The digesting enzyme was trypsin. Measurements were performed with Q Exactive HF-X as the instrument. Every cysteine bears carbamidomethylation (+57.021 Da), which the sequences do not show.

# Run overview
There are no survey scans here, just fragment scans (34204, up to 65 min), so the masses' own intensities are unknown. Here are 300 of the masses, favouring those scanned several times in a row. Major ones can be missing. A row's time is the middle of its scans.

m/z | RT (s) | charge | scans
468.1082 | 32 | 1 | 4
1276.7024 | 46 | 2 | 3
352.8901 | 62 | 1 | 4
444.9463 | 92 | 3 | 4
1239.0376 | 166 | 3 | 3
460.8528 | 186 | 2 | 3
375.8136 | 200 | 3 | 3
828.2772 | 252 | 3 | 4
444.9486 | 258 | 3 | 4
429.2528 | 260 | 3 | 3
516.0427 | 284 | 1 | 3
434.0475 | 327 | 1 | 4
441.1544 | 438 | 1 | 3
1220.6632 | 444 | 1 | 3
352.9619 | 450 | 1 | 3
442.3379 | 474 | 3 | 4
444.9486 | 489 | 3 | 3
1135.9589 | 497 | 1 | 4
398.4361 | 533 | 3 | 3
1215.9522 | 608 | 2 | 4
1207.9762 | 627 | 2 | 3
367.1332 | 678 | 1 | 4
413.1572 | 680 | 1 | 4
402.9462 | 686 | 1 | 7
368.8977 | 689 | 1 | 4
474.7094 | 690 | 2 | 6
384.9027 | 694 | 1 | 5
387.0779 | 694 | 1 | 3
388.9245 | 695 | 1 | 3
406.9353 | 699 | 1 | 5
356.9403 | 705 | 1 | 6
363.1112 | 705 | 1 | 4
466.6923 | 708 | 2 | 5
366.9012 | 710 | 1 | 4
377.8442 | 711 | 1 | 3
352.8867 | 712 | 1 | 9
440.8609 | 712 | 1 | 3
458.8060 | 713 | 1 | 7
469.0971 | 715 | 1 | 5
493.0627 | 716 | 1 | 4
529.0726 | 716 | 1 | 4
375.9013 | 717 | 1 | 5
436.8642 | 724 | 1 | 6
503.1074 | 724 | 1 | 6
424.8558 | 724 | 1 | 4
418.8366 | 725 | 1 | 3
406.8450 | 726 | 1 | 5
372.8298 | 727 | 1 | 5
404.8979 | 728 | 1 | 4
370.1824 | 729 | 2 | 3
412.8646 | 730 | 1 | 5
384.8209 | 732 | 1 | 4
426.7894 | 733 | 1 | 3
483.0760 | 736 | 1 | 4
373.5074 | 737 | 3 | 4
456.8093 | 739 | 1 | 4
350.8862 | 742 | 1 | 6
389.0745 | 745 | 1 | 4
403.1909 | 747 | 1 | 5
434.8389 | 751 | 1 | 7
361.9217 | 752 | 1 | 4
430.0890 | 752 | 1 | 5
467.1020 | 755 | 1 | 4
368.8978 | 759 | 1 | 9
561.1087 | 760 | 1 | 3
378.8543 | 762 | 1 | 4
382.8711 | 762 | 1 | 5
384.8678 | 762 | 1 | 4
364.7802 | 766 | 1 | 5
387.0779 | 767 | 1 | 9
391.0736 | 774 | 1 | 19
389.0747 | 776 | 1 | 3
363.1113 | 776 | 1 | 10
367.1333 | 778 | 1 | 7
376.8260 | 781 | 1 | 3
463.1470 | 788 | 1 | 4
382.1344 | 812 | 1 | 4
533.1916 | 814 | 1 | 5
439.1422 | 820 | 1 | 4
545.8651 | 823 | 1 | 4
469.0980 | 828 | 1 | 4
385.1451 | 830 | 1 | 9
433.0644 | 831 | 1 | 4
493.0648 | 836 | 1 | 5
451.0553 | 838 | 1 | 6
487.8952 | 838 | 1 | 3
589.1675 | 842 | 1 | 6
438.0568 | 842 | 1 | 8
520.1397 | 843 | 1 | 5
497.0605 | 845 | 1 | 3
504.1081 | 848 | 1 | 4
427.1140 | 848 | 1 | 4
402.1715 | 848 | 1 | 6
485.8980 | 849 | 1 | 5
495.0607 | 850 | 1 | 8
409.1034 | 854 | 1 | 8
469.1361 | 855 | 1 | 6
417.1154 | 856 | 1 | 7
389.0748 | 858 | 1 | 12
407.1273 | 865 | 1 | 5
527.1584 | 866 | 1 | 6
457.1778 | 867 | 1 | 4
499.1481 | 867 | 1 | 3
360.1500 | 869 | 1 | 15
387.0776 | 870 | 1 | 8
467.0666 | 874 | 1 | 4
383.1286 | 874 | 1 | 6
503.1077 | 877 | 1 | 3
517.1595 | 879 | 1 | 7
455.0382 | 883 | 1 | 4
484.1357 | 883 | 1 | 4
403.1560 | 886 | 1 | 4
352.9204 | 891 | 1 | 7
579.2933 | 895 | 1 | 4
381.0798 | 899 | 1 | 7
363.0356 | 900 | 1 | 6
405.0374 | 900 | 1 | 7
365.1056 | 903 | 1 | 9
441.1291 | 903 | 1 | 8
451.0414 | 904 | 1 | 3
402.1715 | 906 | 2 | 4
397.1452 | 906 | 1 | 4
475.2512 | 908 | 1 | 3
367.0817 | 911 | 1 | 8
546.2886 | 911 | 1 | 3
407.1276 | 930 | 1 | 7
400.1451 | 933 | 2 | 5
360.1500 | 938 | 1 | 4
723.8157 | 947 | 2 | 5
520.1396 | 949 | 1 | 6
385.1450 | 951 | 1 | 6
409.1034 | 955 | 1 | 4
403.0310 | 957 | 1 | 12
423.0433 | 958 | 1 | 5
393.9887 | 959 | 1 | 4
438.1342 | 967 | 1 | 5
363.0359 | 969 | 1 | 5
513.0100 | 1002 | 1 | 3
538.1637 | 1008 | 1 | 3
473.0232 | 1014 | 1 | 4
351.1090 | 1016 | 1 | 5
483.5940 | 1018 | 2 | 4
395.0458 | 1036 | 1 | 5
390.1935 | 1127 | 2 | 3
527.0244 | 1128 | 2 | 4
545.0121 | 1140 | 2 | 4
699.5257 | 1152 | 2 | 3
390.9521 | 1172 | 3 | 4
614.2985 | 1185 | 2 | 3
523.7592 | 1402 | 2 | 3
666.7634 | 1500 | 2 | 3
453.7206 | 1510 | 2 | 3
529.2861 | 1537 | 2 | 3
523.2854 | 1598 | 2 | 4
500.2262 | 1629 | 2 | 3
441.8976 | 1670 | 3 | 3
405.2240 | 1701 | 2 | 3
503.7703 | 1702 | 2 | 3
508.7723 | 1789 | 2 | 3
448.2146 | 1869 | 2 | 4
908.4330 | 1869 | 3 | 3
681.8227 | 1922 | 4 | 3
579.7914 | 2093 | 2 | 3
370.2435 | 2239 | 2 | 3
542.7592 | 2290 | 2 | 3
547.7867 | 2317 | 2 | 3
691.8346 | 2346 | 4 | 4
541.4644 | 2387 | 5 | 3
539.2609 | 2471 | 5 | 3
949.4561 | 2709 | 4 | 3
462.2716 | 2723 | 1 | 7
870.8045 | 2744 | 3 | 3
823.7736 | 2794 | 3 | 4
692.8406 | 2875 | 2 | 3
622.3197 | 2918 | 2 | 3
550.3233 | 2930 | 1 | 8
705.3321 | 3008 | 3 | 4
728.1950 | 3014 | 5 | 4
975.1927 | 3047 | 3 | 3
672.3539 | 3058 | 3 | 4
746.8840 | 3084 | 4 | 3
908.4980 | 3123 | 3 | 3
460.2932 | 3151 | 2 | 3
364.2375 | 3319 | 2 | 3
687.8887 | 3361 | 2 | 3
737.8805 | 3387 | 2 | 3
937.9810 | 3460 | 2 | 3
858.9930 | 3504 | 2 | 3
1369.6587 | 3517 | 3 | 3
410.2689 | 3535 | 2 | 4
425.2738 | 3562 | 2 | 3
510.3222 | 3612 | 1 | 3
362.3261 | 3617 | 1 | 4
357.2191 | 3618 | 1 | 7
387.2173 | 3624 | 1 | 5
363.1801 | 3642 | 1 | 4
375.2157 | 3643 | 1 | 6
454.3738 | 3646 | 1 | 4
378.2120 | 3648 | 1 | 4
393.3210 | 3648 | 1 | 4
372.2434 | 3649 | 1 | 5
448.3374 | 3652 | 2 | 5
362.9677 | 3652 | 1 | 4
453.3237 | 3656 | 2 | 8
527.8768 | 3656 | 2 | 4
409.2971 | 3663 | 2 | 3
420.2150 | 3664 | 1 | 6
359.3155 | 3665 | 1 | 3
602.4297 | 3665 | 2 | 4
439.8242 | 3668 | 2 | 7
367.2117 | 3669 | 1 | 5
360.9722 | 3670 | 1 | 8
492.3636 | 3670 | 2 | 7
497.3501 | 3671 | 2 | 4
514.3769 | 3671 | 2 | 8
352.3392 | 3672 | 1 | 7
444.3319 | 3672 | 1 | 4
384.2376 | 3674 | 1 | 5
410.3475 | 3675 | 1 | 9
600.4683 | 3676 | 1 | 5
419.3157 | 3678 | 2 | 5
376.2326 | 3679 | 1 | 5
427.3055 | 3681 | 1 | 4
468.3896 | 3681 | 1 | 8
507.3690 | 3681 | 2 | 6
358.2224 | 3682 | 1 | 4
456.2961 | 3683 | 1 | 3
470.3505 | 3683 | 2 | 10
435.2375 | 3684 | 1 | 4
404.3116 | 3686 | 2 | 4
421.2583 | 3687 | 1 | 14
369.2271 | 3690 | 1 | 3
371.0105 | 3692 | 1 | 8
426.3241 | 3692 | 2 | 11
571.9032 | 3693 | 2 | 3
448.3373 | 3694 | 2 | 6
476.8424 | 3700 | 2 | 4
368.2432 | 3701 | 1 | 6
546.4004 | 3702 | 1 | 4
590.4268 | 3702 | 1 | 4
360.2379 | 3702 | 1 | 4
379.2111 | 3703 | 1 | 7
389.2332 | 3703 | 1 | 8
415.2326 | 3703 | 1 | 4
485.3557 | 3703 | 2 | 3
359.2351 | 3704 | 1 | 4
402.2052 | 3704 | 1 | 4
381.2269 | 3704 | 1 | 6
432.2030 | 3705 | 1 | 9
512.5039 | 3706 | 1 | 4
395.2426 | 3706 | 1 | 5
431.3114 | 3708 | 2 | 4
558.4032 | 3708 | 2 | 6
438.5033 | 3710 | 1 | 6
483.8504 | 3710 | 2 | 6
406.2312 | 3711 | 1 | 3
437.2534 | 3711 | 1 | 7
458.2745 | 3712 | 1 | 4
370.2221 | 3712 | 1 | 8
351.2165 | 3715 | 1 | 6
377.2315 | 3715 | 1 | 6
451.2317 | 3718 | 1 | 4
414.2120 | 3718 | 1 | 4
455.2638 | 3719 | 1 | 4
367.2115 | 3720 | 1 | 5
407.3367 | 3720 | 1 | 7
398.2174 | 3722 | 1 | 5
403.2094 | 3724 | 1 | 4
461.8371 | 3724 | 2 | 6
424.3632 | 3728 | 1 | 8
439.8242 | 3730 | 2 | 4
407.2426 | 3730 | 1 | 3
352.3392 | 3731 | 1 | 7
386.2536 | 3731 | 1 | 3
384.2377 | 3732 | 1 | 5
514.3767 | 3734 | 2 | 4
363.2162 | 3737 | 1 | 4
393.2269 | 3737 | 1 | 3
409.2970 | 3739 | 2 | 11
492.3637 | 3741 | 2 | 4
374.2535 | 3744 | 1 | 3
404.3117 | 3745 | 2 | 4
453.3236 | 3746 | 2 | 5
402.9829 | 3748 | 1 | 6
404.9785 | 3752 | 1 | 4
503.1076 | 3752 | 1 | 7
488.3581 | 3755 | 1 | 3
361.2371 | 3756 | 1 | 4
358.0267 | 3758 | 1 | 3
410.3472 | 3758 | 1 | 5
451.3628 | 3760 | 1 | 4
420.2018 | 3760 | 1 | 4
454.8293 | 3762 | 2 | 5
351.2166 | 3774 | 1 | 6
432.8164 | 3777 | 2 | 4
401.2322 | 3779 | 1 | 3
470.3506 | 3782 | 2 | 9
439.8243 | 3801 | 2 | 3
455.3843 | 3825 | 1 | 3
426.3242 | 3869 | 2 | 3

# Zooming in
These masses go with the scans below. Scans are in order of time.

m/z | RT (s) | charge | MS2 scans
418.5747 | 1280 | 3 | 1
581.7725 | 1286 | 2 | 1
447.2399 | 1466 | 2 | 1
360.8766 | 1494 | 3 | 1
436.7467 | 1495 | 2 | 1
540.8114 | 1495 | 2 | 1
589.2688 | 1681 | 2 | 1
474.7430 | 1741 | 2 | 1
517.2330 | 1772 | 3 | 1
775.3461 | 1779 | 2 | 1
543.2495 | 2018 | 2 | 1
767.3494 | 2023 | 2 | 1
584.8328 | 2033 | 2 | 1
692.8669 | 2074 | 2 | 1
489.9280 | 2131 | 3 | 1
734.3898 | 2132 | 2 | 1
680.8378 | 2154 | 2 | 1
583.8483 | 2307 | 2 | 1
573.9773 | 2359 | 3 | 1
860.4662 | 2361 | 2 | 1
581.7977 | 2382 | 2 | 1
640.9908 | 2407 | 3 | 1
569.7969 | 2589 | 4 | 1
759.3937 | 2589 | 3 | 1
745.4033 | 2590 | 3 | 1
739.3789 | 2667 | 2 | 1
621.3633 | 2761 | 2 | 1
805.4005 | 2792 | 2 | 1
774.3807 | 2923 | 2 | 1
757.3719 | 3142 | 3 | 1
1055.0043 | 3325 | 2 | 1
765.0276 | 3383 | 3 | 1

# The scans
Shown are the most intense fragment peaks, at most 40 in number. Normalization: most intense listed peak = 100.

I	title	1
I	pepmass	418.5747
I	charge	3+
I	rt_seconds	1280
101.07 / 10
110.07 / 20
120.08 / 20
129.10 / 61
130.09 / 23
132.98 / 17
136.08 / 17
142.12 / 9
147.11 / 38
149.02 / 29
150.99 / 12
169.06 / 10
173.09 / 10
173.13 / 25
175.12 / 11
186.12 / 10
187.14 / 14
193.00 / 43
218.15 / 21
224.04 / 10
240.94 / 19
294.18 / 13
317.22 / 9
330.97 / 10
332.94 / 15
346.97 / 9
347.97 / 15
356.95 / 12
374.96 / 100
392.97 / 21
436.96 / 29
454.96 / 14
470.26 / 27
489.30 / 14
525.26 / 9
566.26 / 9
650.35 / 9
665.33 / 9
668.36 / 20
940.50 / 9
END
ID: LTVSGKPTPPEK (90%)
Ion assignments:
* 129.10 = y1-H2O
* 130.09 = y1-NH3
* 147.11 = y1
* 187.14 = a2
* 470.26 = y4
* 650.35 = y6-H2O
* 668.36 = y6
* 940.50 = y9

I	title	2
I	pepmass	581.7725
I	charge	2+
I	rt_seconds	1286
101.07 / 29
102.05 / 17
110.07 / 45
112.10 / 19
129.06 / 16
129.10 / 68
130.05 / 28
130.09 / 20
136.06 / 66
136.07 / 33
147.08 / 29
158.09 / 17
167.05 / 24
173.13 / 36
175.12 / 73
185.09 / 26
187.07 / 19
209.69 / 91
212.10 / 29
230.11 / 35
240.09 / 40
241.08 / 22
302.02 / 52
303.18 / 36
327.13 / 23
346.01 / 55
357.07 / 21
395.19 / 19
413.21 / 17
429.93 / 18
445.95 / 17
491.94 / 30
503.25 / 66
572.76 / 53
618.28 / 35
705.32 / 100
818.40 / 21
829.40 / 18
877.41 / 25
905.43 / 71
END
ID: no peptide assigned

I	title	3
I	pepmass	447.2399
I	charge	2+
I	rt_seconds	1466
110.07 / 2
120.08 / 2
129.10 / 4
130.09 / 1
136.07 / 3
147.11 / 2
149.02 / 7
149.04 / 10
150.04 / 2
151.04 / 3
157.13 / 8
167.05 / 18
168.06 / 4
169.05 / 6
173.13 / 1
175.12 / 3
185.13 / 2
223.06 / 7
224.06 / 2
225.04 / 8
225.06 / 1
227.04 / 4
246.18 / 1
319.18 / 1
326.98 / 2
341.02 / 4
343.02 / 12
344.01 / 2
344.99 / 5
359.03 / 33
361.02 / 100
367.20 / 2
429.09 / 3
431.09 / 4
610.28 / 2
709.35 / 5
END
ID: AIVNEGYK (75%)
Ion assignments:
* 129.10 = y1-H2O
* 130.09 = y1-NH3
* 136.07 = imm. Y
* 147.11 = y1
* 157.13 = a2
* 185.13 = b2
* 367.20 = y3
* 610.28 = y5
* 709.35 = y6

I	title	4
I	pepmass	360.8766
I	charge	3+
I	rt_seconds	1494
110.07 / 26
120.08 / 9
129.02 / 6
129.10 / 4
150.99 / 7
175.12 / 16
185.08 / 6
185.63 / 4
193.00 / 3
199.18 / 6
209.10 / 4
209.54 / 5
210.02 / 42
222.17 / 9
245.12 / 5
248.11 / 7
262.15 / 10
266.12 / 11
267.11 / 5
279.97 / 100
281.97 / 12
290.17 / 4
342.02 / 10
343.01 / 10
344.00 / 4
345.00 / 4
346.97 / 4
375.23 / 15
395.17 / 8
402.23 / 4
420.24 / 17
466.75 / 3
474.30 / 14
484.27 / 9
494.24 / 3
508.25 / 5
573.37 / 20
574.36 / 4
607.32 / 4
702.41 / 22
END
ID: LGAHEVVISR (99%)
Ion assignments:
* 110.07 = imm. H
* 175.12 = y1
* 245.12 = y2-NH3
* 262.15 = y2
* 266.12 = internal-GAH
* 375.23 = y3
* 395.17 = internal-GAHE
* 420.24 = y7++
* 474.30 = y4
* 484.27 = y9++
* 508.25 = b5
* 573.37 = y5
* 607.32 = b6
* 702.41 = y6

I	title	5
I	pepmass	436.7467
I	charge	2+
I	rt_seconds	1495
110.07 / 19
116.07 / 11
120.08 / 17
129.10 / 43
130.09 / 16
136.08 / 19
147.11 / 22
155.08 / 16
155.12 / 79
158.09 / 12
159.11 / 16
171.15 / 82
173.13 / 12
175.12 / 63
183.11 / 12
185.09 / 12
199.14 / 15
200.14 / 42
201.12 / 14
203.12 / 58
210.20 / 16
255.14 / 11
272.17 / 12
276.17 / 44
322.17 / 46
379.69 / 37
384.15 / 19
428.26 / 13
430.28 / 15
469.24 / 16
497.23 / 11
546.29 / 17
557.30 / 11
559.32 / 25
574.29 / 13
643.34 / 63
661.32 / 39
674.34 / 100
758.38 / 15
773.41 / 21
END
ID: VVDEALAR (99%)
Ion assignments:
* 158.09 = y1-NH3
* 171.15 = a2
* 175.12 = y1
* 199.14 = b2
* 430.28 = y4
* 559.32 = y5
* 674.34 = y6
* 773.41 = y7

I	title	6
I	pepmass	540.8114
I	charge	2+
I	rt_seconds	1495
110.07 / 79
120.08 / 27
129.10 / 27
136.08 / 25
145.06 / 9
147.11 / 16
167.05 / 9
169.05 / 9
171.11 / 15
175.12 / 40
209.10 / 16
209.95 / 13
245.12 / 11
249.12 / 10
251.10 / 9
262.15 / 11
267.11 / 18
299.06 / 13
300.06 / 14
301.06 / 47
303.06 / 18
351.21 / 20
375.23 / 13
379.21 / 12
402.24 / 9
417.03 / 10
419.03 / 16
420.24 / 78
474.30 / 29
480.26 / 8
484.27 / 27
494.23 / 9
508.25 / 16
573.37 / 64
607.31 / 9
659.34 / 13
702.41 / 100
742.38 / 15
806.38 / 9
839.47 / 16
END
The same neutral mass as scan 4, in a different charge state and at about the same time. Shared peaks include that scan's y1, y2, y3, y4, y5, y6, y7++ and y9++.
ID: LGAHEVVISR (99%)
Ion assignments:
* 110.07 = imm. H
* 171.11 = b2
* 175.12 = y1
* 209.10 = internal-AH
* 245.12 = y2-NH3
* 262.15 = y2
* 267.11 = internal-HE
* 351.21 = a4
* 375.23 = y3
* 379.21 = b4
* 420.24 = y7++
* 474.30 = y4
* 480.26 = a5
* 484.27 = y9++
* 508.25 = b5
* 573.37 = y5
* 607.31 = b6
* 702.41 = y6
* 839.47 = y7

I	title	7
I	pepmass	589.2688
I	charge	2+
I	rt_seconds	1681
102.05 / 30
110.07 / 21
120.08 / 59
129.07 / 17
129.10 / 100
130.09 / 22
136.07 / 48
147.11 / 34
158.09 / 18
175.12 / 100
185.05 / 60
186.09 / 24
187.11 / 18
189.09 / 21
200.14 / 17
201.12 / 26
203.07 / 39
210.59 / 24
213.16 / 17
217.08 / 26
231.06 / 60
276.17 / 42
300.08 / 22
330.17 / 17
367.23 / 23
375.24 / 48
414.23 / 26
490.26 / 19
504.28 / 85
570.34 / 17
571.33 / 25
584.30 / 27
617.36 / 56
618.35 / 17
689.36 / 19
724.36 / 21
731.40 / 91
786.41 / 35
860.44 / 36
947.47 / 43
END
ID: DDSENLEVTR (99%)
Ion assignments:
* 102.05 = imm. E
* 158.09 = y1-NH3
* 175.12 = y1
* 189.09 = internal-SE-CO
* 201.12 = internal-VT
* 203.07 = a2
* 217.08 = internal-SE
* 231.06 = b2
* 276.17 = y2
* 300.08 = b3-H2O
* 330.17 = internal-EVT
* 375.24 = y3
* 504.28 = y4
* 617.36 = y5
* 731.40 = y6
* 860.44 = y7
* 947.47 = y8

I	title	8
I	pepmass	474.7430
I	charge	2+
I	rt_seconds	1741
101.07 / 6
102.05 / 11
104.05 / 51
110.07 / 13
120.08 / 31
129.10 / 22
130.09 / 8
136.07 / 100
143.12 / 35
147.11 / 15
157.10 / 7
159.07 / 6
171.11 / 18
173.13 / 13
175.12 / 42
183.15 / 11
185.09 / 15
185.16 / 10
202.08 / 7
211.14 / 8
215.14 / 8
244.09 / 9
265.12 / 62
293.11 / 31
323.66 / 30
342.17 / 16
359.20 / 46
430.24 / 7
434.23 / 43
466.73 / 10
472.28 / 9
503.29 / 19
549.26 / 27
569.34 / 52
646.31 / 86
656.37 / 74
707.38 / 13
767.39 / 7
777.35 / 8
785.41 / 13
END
ID: YESPIPSR (99%)
Ion assignments:
* 102.05 = imm. E
* 136.07 = imm. Y
* 157.10 = internal-SP-CO
* 175.12 = y1
* 183.15 = internal-PI-CO
* 185.09 = internal-SP
* 211.14 = internal-PI
* 265.12 = a2
* 293.11 = b2
* 342.17 = y3-NH3
* 359.20 = y3
* 472.28 = y4
* 569.34 = y5
* 656.37 = y6
* 767.39 = y7-H2O
* 785.41 = y7

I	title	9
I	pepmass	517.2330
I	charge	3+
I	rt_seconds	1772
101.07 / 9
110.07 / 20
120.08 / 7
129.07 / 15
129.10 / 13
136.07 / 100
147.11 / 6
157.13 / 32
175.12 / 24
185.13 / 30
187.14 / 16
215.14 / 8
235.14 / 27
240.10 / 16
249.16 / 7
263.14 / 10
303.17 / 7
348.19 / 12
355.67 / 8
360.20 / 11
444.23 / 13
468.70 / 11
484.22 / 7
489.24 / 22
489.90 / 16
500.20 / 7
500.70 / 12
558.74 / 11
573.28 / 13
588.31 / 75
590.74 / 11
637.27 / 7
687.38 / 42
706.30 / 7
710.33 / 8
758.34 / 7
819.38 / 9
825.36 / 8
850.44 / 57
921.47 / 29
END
ID: QQLYQDHEWM(ox)R (90%)
Ion assignments:
* 101.07 = a1
* 110.07 = imm. H
* 136.07 = imm. Y
* 175.12 = y1
* 240.10 = b2-NH3
* 444.23 = y3-CH4SO
* 500.20 = y7-H2O++
* 500.70 = y7-NH3++
* 558.74 = y8-CH4SO++
* 573.28 = y4-CH4SO
* 590.74 = y8++
* 637.27 = y4
* 758.34 = b6-H2O
* 825.36 = y6-CH4SO

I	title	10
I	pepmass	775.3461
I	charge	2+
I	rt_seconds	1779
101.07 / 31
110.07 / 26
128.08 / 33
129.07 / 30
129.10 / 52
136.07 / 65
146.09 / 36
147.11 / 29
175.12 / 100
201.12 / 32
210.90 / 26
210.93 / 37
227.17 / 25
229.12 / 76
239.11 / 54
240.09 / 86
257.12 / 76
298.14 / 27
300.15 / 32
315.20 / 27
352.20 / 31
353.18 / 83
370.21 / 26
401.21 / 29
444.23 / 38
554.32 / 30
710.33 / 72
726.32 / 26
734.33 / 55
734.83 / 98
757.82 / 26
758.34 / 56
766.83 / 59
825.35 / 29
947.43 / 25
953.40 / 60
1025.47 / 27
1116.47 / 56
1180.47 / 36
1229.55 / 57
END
ID: QQLYQDHEWM(ox)R (90%)
Ion assignments:
* 101.07 = a1
* 110.07 = imm. H
* 136.07 = imm. Y
* 175.12 = y1
* 239.11 = b2-H2O
* 240.09 = b2-NH3
* 257.12 = b2
* 352.20 = b3-H2O
* 353.18 = b3-NH3
* 370.21 = b3
* 710.33 = y5-CH4SO
* 758.34 = b6-H2O
* 766.83 = p-NH3++
* 1180.47 = y8

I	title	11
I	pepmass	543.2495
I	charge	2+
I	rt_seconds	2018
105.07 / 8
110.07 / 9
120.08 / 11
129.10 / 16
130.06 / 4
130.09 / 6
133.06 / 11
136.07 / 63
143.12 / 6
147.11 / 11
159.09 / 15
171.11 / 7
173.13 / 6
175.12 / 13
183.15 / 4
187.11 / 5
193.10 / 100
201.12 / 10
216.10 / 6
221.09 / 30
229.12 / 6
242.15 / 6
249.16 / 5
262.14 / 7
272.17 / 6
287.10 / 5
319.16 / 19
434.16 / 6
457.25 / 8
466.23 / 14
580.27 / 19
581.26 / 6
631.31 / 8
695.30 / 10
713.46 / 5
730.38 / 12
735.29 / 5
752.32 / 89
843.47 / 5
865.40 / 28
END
ID: GYIGDNFGDK (99%)
Ion assignments:
* 120.08 = imm. F
* 129.10 = y1-H2O
* 130.09 = y1-NH3
* 136.07 = imm. Y
* 143.12 = internal-IG-CO
* 147.11 = y1
* 171.11 = internal-IG
* 193.10 = a2
* 221.09 = b2
* 262.14 = y2
* 287.10 = internal-GDN
* 319.16 = y3
* 466.23 = y4
* 580.27 = y5
* 695.30 = y6
* 735.29 = y7-NH3
* 752.32 = y7
* 865.40 = y8

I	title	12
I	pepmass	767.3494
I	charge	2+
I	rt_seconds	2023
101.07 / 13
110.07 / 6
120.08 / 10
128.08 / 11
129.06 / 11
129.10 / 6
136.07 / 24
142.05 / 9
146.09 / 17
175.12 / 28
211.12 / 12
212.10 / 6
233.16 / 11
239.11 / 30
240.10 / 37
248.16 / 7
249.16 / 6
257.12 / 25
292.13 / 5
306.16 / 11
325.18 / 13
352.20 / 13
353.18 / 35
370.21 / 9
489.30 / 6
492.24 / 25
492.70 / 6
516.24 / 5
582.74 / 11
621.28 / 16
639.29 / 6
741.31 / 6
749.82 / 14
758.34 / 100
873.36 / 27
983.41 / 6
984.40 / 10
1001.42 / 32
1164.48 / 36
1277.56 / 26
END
Relative to scan 9, the neutral mass is about 15.99 Da lighter. The peaks in common include that scan's y1. Shifted by that mass, divided by the ion's charge: that scan's y4 to 621.28, y8++ to 582.74.
ID: QQLYQDHEWMR (99%)
Ion assignments:
* 101.07 = a1
* 110.07 = imm. H
* 136.07 = imm. Y
* 175.12 = y1
* 239.11 = b2-H2O
* 240.10 = b2-NH3
* 257.12 = b2
* 292.13 = internal-YQ
* 306.16 = y2
* 352.20 = b3-H2O
* 353.18 = b3-NH3
* 370.21 = b3
* 492.24 = y3
* 492.70 = y7-NH3++
* 516.24 = b4-NH3
* 582.74 = y8++
* 621.28 = y4
* 639.29 = y9++
* 741.31 = y5-NH3
* 758.34 = y5
* 873.36 = y6
* 983.41 = y7-H2O
* 984.40 = y7-NH3
* 1001.42 = y7
* 1164.48 = y8
* 1277.56 = y9

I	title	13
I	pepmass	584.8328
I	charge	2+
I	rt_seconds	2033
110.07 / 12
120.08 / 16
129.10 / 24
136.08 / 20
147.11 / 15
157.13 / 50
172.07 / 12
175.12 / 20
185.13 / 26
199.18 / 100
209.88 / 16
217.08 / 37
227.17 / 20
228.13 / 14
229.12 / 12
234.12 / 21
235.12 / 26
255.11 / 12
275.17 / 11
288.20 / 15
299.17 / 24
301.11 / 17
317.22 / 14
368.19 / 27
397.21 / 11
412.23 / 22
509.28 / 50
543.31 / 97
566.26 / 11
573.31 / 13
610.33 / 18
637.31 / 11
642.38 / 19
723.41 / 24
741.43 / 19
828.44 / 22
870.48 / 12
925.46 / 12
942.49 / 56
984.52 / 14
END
ID: unidentified

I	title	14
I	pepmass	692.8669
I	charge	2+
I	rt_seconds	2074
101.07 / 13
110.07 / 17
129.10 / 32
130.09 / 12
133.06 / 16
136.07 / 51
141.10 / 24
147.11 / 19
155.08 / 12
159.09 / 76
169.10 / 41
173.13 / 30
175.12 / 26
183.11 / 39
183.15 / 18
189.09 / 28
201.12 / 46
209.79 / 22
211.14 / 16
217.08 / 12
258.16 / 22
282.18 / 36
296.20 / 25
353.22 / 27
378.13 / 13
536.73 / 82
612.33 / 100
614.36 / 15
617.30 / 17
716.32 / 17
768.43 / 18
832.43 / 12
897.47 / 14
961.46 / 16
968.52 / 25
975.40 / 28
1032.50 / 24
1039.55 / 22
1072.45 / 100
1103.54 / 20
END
ID: APLAAEAM(ox)GITAPR (99%)
Ion assignments:
* 141.10 = a2
* 169.10 = b2
* 175.12 = y1
* 282.18 = b3
* 353.22 = b4
* 614.36 = y6
* 768.43 = y8-CH4SO
* 832.43 = y8
* 897.47 = y9-CH4SO
* 961.46 = y9
* 1032.50 = y10
* 1039.55 = y11-CH4SO
* 1103.54 = y11

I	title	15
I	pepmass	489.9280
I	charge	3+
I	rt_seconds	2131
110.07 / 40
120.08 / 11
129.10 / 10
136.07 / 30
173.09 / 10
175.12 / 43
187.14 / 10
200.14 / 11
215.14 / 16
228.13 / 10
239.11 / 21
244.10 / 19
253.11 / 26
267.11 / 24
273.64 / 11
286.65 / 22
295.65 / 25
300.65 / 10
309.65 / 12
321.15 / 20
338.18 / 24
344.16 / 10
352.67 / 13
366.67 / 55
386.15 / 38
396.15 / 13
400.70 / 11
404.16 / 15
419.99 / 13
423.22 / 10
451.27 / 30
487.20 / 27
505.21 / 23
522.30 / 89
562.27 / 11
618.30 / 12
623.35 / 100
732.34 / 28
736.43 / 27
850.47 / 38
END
ID: HEHTLNLTALYR (99%)
Ion assignments:
* 110.07 = imm. H
* 136.07 = imm. Y
* 173.09 = internal-TA
* 175.12 = y1
* 187.14 = internal-TL-CO
* 200.14 = internal-LN-CO
* 215.14 = internal-TL
* 228.13 = internal-LN
* 239.11 = a2
* 244.10 = b4-H2O++
* 253.11 = b4++
* 267.11 = b2
* 300.65 = b5-H2O++
* 309.65 = b5++
* 321.15 = y2-NH3
* 338.18 = y2
* 366.67 = b6++
* 386.15 = b3-H2O
* 404.16 = b3
* 423.22 = b7++
* 451.27 = y3
* 487.20 = b4-H2O
* 505.21 = b4
* 522.30 = y4
* 618.30 = b5
* 623.35 = y5
* 732.34 = b6
* 736.43 = y6
* 850.47 = y7

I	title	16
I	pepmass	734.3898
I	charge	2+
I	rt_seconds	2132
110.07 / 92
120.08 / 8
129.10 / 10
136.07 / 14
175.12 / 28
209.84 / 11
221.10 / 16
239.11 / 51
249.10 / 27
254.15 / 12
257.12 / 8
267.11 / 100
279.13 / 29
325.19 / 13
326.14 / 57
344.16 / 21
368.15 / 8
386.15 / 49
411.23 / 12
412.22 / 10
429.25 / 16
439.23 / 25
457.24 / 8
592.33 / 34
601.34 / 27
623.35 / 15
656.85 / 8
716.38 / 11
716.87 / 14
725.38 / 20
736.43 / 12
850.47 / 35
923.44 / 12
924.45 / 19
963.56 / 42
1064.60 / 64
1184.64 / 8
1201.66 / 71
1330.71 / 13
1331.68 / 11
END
The same neutral mass as scan 15, at another charge and at about the same time. Recurring here: scan 15's b2, y1, y5, y6 and y7.
ID: HEHTLNLTALYR (99%)
Ion assignments:
* 110.07 = imm. H
* 136.07 = imm. Y
* 175.12 = y1
* 239.11 = a2
* 249.10 = b2-H2O
* 267.11 = b2
* 386.15 = b3-H2O
* 592.33 = y10-H2O++
* 601.34 = y10++
* 623.35 = y5
* 656.85 = y11-H2O++
* 725.38 = p-H2O++
* 736.43 = y6
* 850.47 = y7
* 963.56 = y8
* 1064.60 = y9
* 1184.64 = y10-NH3
* 1201.66 = y10
* 1330.71 = y11

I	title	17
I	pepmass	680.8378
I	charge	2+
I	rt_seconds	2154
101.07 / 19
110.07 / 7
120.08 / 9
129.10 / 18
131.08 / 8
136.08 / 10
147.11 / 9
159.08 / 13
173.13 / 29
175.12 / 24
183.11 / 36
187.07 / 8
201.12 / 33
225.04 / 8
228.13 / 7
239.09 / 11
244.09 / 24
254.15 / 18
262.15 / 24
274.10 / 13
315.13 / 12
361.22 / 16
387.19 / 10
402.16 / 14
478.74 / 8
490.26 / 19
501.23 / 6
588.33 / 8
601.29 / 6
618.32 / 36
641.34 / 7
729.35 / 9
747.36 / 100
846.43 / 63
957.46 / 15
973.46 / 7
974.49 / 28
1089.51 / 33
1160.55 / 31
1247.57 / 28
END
ID: ISADQVEQEVSR (99%)
Ion assignments:
* 101.07 = imm. Q
* 131.08 = internal-SA-CO
* 159.08 = internal-SA
* 173.13 = a2
* 175.12 = y1
* 183.11 = b2-H2O
* 187.07 = internal-AD
* 201.12 = b2
* 228.13 = internal-QV
* 244.09 = internal-DQ
* 254.15 = b3-H2O
* 262.15 = y2
* 274.10 = internal-SAD
* 315.13 = internal-ADQ
* 361.22 = y3
* 402.16 = internal-SADQ
* 478.74 = y8-H2O++
* 490.26 = y4
* 601.29 = y5-NH3
* 618.32 = y5
* 729.35 = y6-H2O
* 747.36 = y6
* 846.43 = y7
* 957.46 = y8-NH3
* 974.49 = y8
* 1089.51 = y9
* 1160.55 = y10
* 1247.57 = y11

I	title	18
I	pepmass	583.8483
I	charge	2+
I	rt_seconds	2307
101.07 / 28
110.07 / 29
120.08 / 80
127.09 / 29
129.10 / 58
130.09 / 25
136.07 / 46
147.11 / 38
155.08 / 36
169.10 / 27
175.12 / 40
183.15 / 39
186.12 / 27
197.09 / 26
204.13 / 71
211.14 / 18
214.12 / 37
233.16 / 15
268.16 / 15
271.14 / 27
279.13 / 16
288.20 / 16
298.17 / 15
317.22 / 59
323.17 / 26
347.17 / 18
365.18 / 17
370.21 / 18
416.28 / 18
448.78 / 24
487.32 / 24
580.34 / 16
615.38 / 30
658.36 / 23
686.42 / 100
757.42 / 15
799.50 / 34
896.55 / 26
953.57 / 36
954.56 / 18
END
ID: VNGPIAQAVLGK (99%)
Ion assignments:
* 101.07 = imm. Q
* 127.09 = internal-GP-CO
* 129.10 = y1-H2O
* 130.09 = y1-NH3
* 147.11 = y1
* 155.08 = internal-GP
* 183.15 = internal-PI-CO
* 186.12 = a2
* 197.09 = b2-NH3
* 204.13 = y2
* 211.14 = internal-PI
* 214.12 = b2
* 268.16 = internal-GPI
* 271.14 = b3
* 317.22 = y3
* 370.21 = internal-AQAV
* 416.28 = y4
* 448.78 = y9++
* 487.32 = y5
* 580.34 = internal-PIAQAV
* 615.38 = y6
* 686.42 = y7
* 799.50 = y8
* 896.55 = y9
* 953.57 = y10

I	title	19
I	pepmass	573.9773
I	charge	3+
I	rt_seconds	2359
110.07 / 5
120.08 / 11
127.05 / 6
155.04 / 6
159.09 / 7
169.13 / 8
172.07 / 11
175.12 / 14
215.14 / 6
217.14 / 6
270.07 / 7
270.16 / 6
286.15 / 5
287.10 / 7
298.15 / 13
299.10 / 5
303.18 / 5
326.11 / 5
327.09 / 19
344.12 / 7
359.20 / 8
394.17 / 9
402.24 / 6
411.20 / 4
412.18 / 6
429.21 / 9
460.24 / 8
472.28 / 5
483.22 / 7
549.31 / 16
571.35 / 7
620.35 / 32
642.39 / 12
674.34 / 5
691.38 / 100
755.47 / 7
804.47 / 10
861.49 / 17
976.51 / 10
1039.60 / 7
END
ID: LEDSHVHFLAVIPSR (99%)
Ion assignments:
* 110.07 = imm. H
* 120.08 = imm. F
* 175.12 = y1
* 215.14 = a2
* 359.20 = y3
* 472.28 = y4
* 483.22 = b8++
* 571.35 = y5
* 642.39 = y6
* 755.47 = y7
* 1039.60 = y9

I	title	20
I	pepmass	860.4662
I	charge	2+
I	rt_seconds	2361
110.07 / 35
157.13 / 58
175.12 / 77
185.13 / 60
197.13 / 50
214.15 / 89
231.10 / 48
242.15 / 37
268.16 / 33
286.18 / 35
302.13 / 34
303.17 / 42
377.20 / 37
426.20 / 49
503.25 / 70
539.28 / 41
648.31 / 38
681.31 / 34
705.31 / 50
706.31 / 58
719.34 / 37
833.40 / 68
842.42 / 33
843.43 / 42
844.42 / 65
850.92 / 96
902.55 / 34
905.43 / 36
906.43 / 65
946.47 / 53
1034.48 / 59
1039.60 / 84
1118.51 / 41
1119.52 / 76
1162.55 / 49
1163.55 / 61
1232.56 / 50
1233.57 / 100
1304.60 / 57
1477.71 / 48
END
ID: LEDSHVHFLAVIPSR (60%)
Ion assignments:
* 110.07 = imm. H
* 175.12 = y1
* 681.31 = b6
* 902.55 = y8
* 1039.60 = y9

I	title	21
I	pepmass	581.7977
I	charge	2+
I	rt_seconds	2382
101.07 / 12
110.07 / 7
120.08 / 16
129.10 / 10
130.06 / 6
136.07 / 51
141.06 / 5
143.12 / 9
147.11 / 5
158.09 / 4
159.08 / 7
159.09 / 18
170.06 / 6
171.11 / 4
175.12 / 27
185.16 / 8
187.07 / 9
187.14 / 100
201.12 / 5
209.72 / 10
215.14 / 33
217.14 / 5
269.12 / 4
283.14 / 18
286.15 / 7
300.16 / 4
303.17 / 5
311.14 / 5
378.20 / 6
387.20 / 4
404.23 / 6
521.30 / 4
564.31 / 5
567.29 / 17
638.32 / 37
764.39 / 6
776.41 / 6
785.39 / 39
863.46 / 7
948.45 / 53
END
ID: TLYFAYTQR (99%)
Ion assignments:
* 101.07 = imm. Q
* 120.08 = imm. F
* 136.07 = imm. Y
* 158.09 = y1-NH3
* 175.12 = y1
* 187.14 = a2
* 215.14 = b2
* 283.14 = internal-YF-CO
* 286.15 = y2-NH3
* 303.17 = y2
* 311.14 = internal-YF
* 378.20 = b3
* 387.20 = y3-NH3
* 404.23 = y3
* 567.29 = y4
* 638.32 = y5
* 785.39 = y6
* 948.45 = y7

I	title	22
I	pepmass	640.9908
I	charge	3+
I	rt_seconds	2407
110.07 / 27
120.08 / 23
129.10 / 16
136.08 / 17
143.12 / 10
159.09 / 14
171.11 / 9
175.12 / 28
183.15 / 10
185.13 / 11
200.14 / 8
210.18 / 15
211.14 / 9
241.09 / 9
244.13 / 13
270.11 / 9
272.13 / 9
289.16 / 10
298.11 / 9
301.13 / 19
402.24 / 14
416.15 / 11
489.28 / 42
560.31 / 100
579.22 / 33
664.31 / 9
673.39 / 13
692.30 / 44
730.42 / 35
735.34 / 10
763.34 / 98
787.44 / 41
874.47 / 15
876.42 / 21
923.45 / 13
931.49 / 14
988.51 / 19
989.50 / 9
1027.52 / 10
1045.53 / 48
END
ID: HYDYLAIGGGSGGIASINR (99%)
Ion assignments:
* 110.07 = imm. H
* 136.08 = imm. Y
* 143.12 = internal-IG-CO
* 171.11 = internal-IG
* 175.12 = y1
* 185.13 = internal-LA
* 272.13 = y2-NH3
* 289.16 = y2
* 301.13 = b2
* 402.24 = y3
* 416.15 = b3
* 489.28 = y4
* 560.31 = y5
* 579.22 = b4
* 664.31 = a5
* 673.39 = y6
* 692.30 = b5
* 730.42 = y7
* 735.34 = a6
* 763.34 = b6
* 787.44 = y8
* 874.47 = y9
* 876.42 = b7
* 931.49 = y10
* 988.51 = y11
* 1027.52 = y12-H2O
* 1045.53 = y12

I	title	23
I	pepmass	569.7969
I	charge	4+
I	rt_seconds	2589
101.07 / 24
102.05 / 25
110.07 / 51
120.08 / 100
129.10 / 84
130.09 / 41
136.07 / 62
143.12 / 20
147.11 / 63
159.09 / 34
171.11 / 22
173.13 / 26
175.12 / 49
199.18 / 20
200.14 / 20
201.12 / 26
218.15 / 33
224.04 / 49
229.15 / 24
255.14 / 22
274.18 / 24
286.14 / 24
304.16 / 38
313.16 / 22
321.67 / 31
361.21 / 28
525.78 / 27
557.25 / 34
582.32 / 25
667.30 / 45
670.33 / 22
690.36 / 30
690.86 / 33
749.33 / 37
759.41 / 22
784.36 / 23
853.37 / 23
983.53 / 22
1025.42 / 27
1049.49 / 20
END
ID: FSHGQINLSELGPHADELLAK (99%)
Ion assignments:
* 101.07 = imm. Q
* 102.05 = imm. E
* 110.07 = imm. H
* 120.08 = imm. F
* 129.10 = y1-H2O
* 130.09 = y1-NH3
* 147.11 = y1
* 200.14 = y2-H2O
* 201.12 = y2-NH3
* 218.15 = y2
* 525.78 = y10++
* 557.25 = b5
* 582.32 = y11++
* 670.33 = b6
* 690.36 = y13++
* 690.86 = y13++ M+1
* 759.41 = y7
* 784.36 = b7

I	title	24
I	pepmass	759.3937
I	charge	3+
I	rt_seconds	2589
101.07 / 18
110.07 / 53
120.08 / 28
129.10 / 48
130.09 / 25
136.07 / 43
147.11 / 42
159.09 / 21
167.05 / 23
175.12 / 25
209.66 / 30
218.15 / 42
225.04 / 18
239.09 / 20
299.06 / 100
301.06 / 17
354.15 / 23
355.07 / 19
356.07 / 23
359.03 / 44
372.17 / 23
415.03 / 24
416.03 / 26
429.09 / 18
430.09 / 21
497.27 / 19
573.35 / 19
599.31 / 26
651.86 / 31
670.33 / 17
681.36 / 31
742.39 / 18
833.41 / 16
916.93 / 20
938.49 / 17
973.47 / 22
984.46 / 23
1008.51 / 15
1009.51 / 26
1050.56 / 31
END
Same neutral mass as scan 23, in a different charge state and at about the same time. Shared peaks include scan 23's b6, y1 and y2.
ID: FSHGQINLSELGPHADELLAK (90%)
Ion assignments:
* 101.07 = imm. Q
* 110.07 = imm. H
* 120.08 = imm. F
* 129.10 = y1-H2O
* 130.09 = y1-NH3
* 147.11 = y1
* 218.15 = y2
* 354.15 = b3-H2O
* 372.17 = b3
* 497.27 = y9++
* 670.33 = b6
* 681.36 = y13-H2O++
* 916.93 = b17++
* 973.47 = b18++
* 1050.56 = y10

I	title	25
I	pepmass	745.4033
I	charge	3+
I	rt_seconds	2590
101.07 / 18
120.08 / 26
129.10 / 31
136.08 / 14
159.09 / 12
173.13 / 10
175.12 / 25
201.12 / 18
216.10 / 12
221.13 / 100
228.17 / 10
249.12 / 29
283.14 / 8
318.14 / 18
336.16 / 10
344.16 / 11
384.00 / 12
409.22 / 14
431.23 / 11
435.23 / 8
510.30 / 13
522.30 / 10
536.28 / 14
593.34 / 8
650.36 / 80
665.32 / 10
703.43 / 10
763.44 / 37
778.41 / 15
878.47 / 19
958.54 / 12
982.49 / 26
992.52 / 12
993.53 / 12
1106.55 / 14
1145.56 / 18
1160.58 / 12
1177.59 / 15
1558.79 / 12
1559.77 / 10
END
ID: TFSIVKPNAVANNDIGAIYAR (99%)
Ion assignments:
* 120.08 = imm. F
* 136.08 = imm. Y
* 173.13 = internal-SI-CO
* 175.12 = y1
* 201.12 = internal-SI
* 221.13 = a2
* 228.17 = internal-VK
* 249.12 = b2
* 283.14 = internal-PNA
* 318.14 = b3-H2O
* 336.16 = b3
* 409.22 = y3
* 431.23 = b4-H2O
* 522.30 = y4
* 593.34 = y5
* 650.36 = y6
* 763.44 = y7
* 878.47 = y8
* 958.54 = b9
* 992.52 = y9
* 993.53 = y19++
* 1106.55 = y10
* 1160.58 = y11-NH3
* 1177.59 = y11
* 1558.79 = y15

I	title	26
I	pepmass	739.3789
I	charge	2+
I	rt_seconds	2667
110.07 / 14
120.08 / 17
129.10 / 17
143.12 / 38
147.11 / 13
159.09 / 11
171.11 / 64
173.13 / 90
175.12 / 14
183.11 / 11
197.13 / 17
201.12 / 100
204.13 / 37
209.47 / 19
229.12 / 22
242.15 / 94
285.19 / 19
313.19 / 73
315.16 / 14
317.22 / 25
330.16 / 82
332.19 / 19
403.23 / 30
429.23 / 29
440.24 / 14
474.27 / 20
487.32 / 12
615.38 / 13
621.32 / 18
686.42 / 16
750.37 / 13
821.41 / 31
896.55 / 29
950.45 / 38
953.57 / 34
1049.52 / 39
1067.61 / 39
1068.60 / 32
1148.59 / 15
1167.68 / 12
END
ID: SLEVVEAEFAAQGK (99%)
Ion assignments:
* 120.08 = imm. F
* 129.10 = y1-H2O
* 147.11 = y1
* 173.13 = a2
* 183.11 = b2-H2O
* 201.12 = b2
* 204.13 = y2
* 229.12 = internal-EV
* 315.16 = y3-NH3
* 330.16 = b3
* 332.19 = y3
* 403.23 = y4
* 429.23 = b4
* 474.27 = y5
* 750.37 = y7
* 821.41 = y8
* 950.45 = y9
* 1049.52 = y10
* 1148.59 = y11

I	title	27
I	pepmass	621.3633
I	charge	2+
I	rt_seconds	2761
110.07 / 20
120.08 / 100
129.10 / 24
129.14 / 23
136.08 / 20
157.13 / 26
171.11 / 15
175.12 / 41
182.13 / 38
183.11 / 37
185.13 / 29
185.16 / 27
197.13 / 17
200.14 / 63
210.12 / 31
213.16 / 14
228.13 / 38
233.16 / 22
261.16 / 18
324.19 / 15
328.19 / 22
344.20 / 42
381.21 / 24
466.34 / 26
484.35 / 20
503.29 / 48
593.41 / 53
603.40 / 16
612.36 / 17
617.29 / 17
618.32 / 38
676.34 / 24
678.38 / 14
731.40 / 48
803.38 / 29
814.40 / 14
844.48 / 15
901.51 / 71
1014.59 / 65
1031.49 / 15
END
ID: QVIGLLDSGALR (99%)
Ion assignments:
* 157.13 = internal-AL-CO
* 171.11 = internal-IG
* 175.12 = y1
* 185.13 = internal-AL
* 185.16 = internal-VI-CO
* 200.14 = a2
* 210.12 = b2-H2O
* 213.16 = internal-VI
* 228.13 = b2
* 324.19 = b3-NH3
* 381.21 = b4-NH3
* 503.29 = y5
* 612.36 = p-H2O++
* 618.32 = y6
* 731.40 = y7
* 844.48 = y8
* 901.51 = y9
* 1014.59 = y10

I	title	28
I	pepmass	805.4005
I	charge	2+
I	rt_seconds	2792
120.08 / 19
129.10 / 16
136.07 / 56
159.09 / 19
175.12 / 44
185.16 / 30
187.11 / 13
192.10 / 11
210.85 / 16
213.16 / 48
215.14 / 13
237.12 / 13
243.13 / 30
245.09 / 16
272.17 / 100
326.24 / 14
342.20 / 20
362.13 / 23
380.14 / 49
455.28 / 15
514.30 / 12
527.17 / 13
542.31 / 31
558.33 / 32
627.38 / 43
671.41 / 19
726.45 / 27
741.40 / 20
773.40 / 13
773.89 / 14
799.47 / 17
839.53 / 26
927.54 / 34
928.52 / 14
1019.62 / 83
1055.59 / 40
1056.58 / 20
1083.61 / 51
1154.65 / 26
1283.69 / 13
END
ID: YTDM(ox)PM(ox)LVLLEPR (99%)
Ion assignments:
* 136.07 = imm. Y
* 175.12 = y1
* 185.16 = internal-LV-CO
* 213.16 = internal-LV
* 215.14 = internal-LE-CO
* 237.12 = a2
* 243.13 = internal-LE
* 245.09 = internal-M(ox)P
* 272.17 = y2
* 326.24 = internal-LVL
* 362.13 = b3-H2O
* 380.14 = b3
* 455.28 = internal-VLLE
* 514.30 = y4
* 527.17 = b4
* 542.31 = y9++
* 627.38 = y5
* 726.45 = y6
* 773.40 = p-CH4SO++
* 773.89 = p-CH4SO++ M+1
* 839.53 = y7
* 1019.62 = y9-CH4SO
* 1083.61 = y9

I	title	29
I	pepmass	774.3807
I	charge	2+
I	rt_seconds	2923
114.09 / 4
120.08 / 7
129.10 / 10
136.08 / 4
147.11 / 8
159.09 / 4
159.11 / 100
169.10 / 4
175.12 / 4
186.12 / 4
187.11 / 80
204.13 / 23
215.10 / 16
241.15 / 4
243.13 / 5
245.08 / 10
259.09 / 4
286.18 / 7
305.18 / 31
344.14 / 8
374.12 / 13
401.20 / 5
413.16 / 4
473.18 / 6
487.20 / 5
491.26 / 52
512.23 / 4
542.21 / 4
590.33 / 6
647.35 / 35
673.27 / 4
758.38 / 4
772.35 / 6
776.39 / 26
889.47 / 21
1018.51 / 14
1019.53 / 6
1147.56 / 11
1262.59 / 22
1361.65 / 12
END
ID: SVVDEELEGVWTGK (99%)
Ion assignments:
* 129.10 = y1-H2O
* 147.11 = y1
* 159.09 = imm. W
* 159.11 = a2
* 169.10 = b2-H2O
* 186.12 = y2-H2O
* 187.11 = b2
* 204.13 = y2
* 215.10 = internal-VD
* 243.13 = internal-EL
* 245.08 = internal-DE
* 259.09 = internal-EE
* 286.18 = b3
* 305.18 = y3
* 344.14 = internal-VDE
* 374.12 = internal-DEE
* 401.20 = b4
* 491.26 = y4
* 512.23 = b5-H2O
* 590.33 = y5
* 647.35 = y6
* 758.38 = y7-H2O
* 776.39 = y7
* 889.47 = y8
* 1018.51 = y9
* 1147.56 = y10
* 1262.59 = y11
* 1361.65 = y12

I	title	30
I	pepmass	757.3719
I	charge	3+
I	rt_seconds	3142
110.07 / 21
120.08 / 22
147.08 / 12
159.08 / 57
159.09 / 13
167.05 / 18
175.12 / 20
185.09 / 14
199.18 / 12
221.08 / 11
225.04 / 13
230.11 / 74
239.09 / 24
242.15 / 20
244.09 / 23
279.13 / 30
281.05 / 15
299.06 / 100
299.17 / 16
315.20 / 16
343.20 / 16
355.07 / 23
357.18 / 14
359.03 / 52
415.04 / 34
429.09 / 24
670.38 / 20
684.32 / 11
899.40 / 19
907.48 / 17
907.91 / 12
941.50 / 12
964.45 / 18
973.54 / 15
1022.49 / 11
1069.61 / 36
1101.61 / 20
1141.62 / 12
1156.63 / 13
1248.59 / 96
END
ID: TGALIQDWHPEDSAFWLQR (90%)
Ion assignments:
* 110.07 = imm. H
* 120.08 = imm. F
* 159.08 = b2
* 159.09 = imm. W
* 175.12 = y1
* 230.11 = b3
* 242.15 = internal-IQ
* 244.09 = internal-QD
* 315.20 = a4
* 343.20 = b4
* 357.18 = internal-IQD
* 684.32 = y11-H2O++
* 899.40 = y14-NH3++
* 907.48 = y7
* 907.91 = y14++
* 964.45 = y15++
* 1248.59 = b11

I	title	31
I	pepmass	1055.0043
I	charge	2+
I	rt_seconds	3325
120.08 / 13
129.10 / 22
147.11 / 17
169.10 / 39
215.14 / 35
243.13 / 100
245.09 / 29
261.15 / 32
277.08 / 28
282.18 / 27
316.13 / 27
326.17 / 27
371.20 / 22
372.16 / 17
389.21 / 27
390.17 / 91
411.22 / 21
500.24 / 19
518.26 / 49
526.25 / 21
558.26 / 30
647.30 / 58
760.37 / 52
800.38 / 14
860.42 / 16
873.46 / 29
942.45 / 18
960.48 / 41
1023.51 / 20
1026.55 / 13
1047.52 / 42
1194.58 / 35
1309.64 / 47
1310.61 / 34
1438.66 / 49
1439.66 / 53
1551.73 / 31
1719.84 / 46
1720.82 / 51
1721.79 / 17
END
ID: LEM(ox)PALEDFSSLLEEQNK (99%)
Ion assignments:
* 120.08 = imm. F
* 129.10 = y1-H2O
* 147.11 = y1
* 169.10 = internal-PA
* 215.14 = a2
* 243.13 = b2
* 245.09 = internal-M(ox)P
* 261.15 = y2
* 277.08 = internal-EM(ox)
* 282.18 = internal-PAL
* 316.13 = internal-M(ox)PA
* 326.17 = b3-CH4SO
* 371.20 = y3-H2O
* 372.16 = b3-H2O
* 389.21 = y3
* 390.17 = b3
* 411.22 = internal-PALE
* 500.24 = y4-H2O
* 518.26 = y4
* 526.25 = internal-PALED
* 558.26 = b5
* 647.30 = y5
* 800.38 = b7
* 860.42 = y15++
* 873.46 = y7
* 1047.52 = y9
* 1438.66 = y12
* 1439.66 = y12 M+1
* 1719.84 = y15

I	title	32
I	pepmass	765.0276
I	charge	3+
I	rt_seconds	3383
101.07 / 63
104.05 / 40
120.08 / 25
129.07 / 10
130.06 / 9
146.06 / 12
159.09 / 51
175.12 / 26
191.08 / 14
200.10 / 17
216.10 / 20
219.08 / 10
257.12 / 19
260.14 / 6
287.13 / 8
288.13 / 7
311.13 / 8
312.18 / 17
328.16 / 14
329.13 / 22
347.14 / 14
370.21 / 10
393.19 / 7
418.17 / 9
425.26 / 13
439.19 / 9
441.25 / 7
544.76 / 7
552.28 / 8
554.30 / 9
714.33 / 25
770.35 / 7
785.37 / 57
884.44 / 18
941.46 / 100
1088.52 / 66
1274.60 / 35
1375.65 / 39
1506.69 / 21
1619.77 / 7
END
ID: MSQAGAQLMTWFGVACELHR (99%)
Ion assignments:
* 101.07 = imm. Q
* 104.05 = imm. M
* 120.08 = imm. F
* 129.07 = internal-AG
* 159.09 = imm. W
* 175.12 = y1
* 191.08 = a2
* 200.10 = internal-QA
* 216.10 = internal-SQ
* 219.08 = b2
* 257.12 = internal-QAG
* 260.14 = internal-TW-CO
* 287.13 = internal-SQA
* 288.13 = internal-TW
* 312.18 = y2
* 328.16 = internal-QAGA
* 329.13 = b3-H2O
* 347.14 = b3
* 370.21 = internal-GAQL
* 393.19 = y6++
* 418.17 = b4
* 425.26 = y3
* 544.76 = y9++
* 554.30 = y4
* 714.33 = y5
* 770.35 = b8-NH3
* 785.37 = y6
* 884.44 = y7
* 941.46 = y8
* 1088.52 = y9
* 1274.60 = y10
* 1375.65 = y11
* 1506.69 = y12
* 1619.77 = y13

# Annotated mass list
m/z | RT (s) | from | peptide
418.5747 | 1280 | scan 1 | LTVSGKPTPPEK
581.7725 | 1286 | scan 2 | unknown
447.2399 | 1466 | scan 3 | AIVNEGYK (uncertain)
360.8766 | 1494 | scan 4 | LGAHEVVISR
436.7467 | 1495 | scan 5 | VVDEALAR
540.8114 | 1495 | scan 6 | LGAHEVVISR
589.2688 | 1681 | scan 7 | DDSENLEVTR
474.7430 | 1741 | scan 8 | YESPIPSR
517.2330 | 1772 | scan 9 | QQLYQDHEWM(ox)R
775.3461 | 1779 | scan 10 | QQLYQDHEWM(ox)R
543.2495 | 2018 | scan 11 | GYIGDNFGDK
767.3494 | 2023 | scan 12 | QQLYQDHEWMR
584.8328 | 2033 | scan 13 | unknown
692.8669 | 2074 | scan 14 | APLAAEAM(ox)GITAPR
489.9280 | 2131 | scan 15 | HEHTLNLTALYR
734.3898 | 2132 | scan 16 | HEHTLNLTALYR
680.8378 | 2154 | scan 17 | ISADQVEQEVSR
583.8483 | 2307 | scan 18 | VNGPIAQAVLGK
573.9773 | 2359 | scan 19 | LEDSHVHFLAVIPSR
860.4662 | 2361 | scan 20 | LEDSHVHFLAVIPSR (uncertain)
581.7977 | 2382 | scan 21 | TLYFAYTQR
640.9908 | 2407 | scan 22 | HYDYLAIGGGSGGIASINR
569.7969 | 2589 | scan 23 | FSHGQINLSELGPHADELLAK
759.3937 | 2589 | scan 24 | FSHGQINLSELGPHADELLAK
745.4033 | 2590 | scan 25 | TFSIVKPNAVANNDIGAIYAR
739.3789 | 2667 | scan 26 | SLEVVEAEFAAQGK
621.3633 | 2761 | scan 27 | QVIGLLDSGALR
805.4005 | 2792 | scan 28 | YTDM(ox)PM(ox)LVLLEPR
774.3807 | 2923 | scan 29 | SVVDEELEGVWTGK
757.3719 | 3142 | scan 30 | TGALIQDWHPEDSAFWLQR
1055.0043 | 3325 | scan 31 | LEM(ox)PALEDFSSLLEEQNK
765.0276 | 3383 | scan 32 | MSQAGAQLMTWFGVACELHR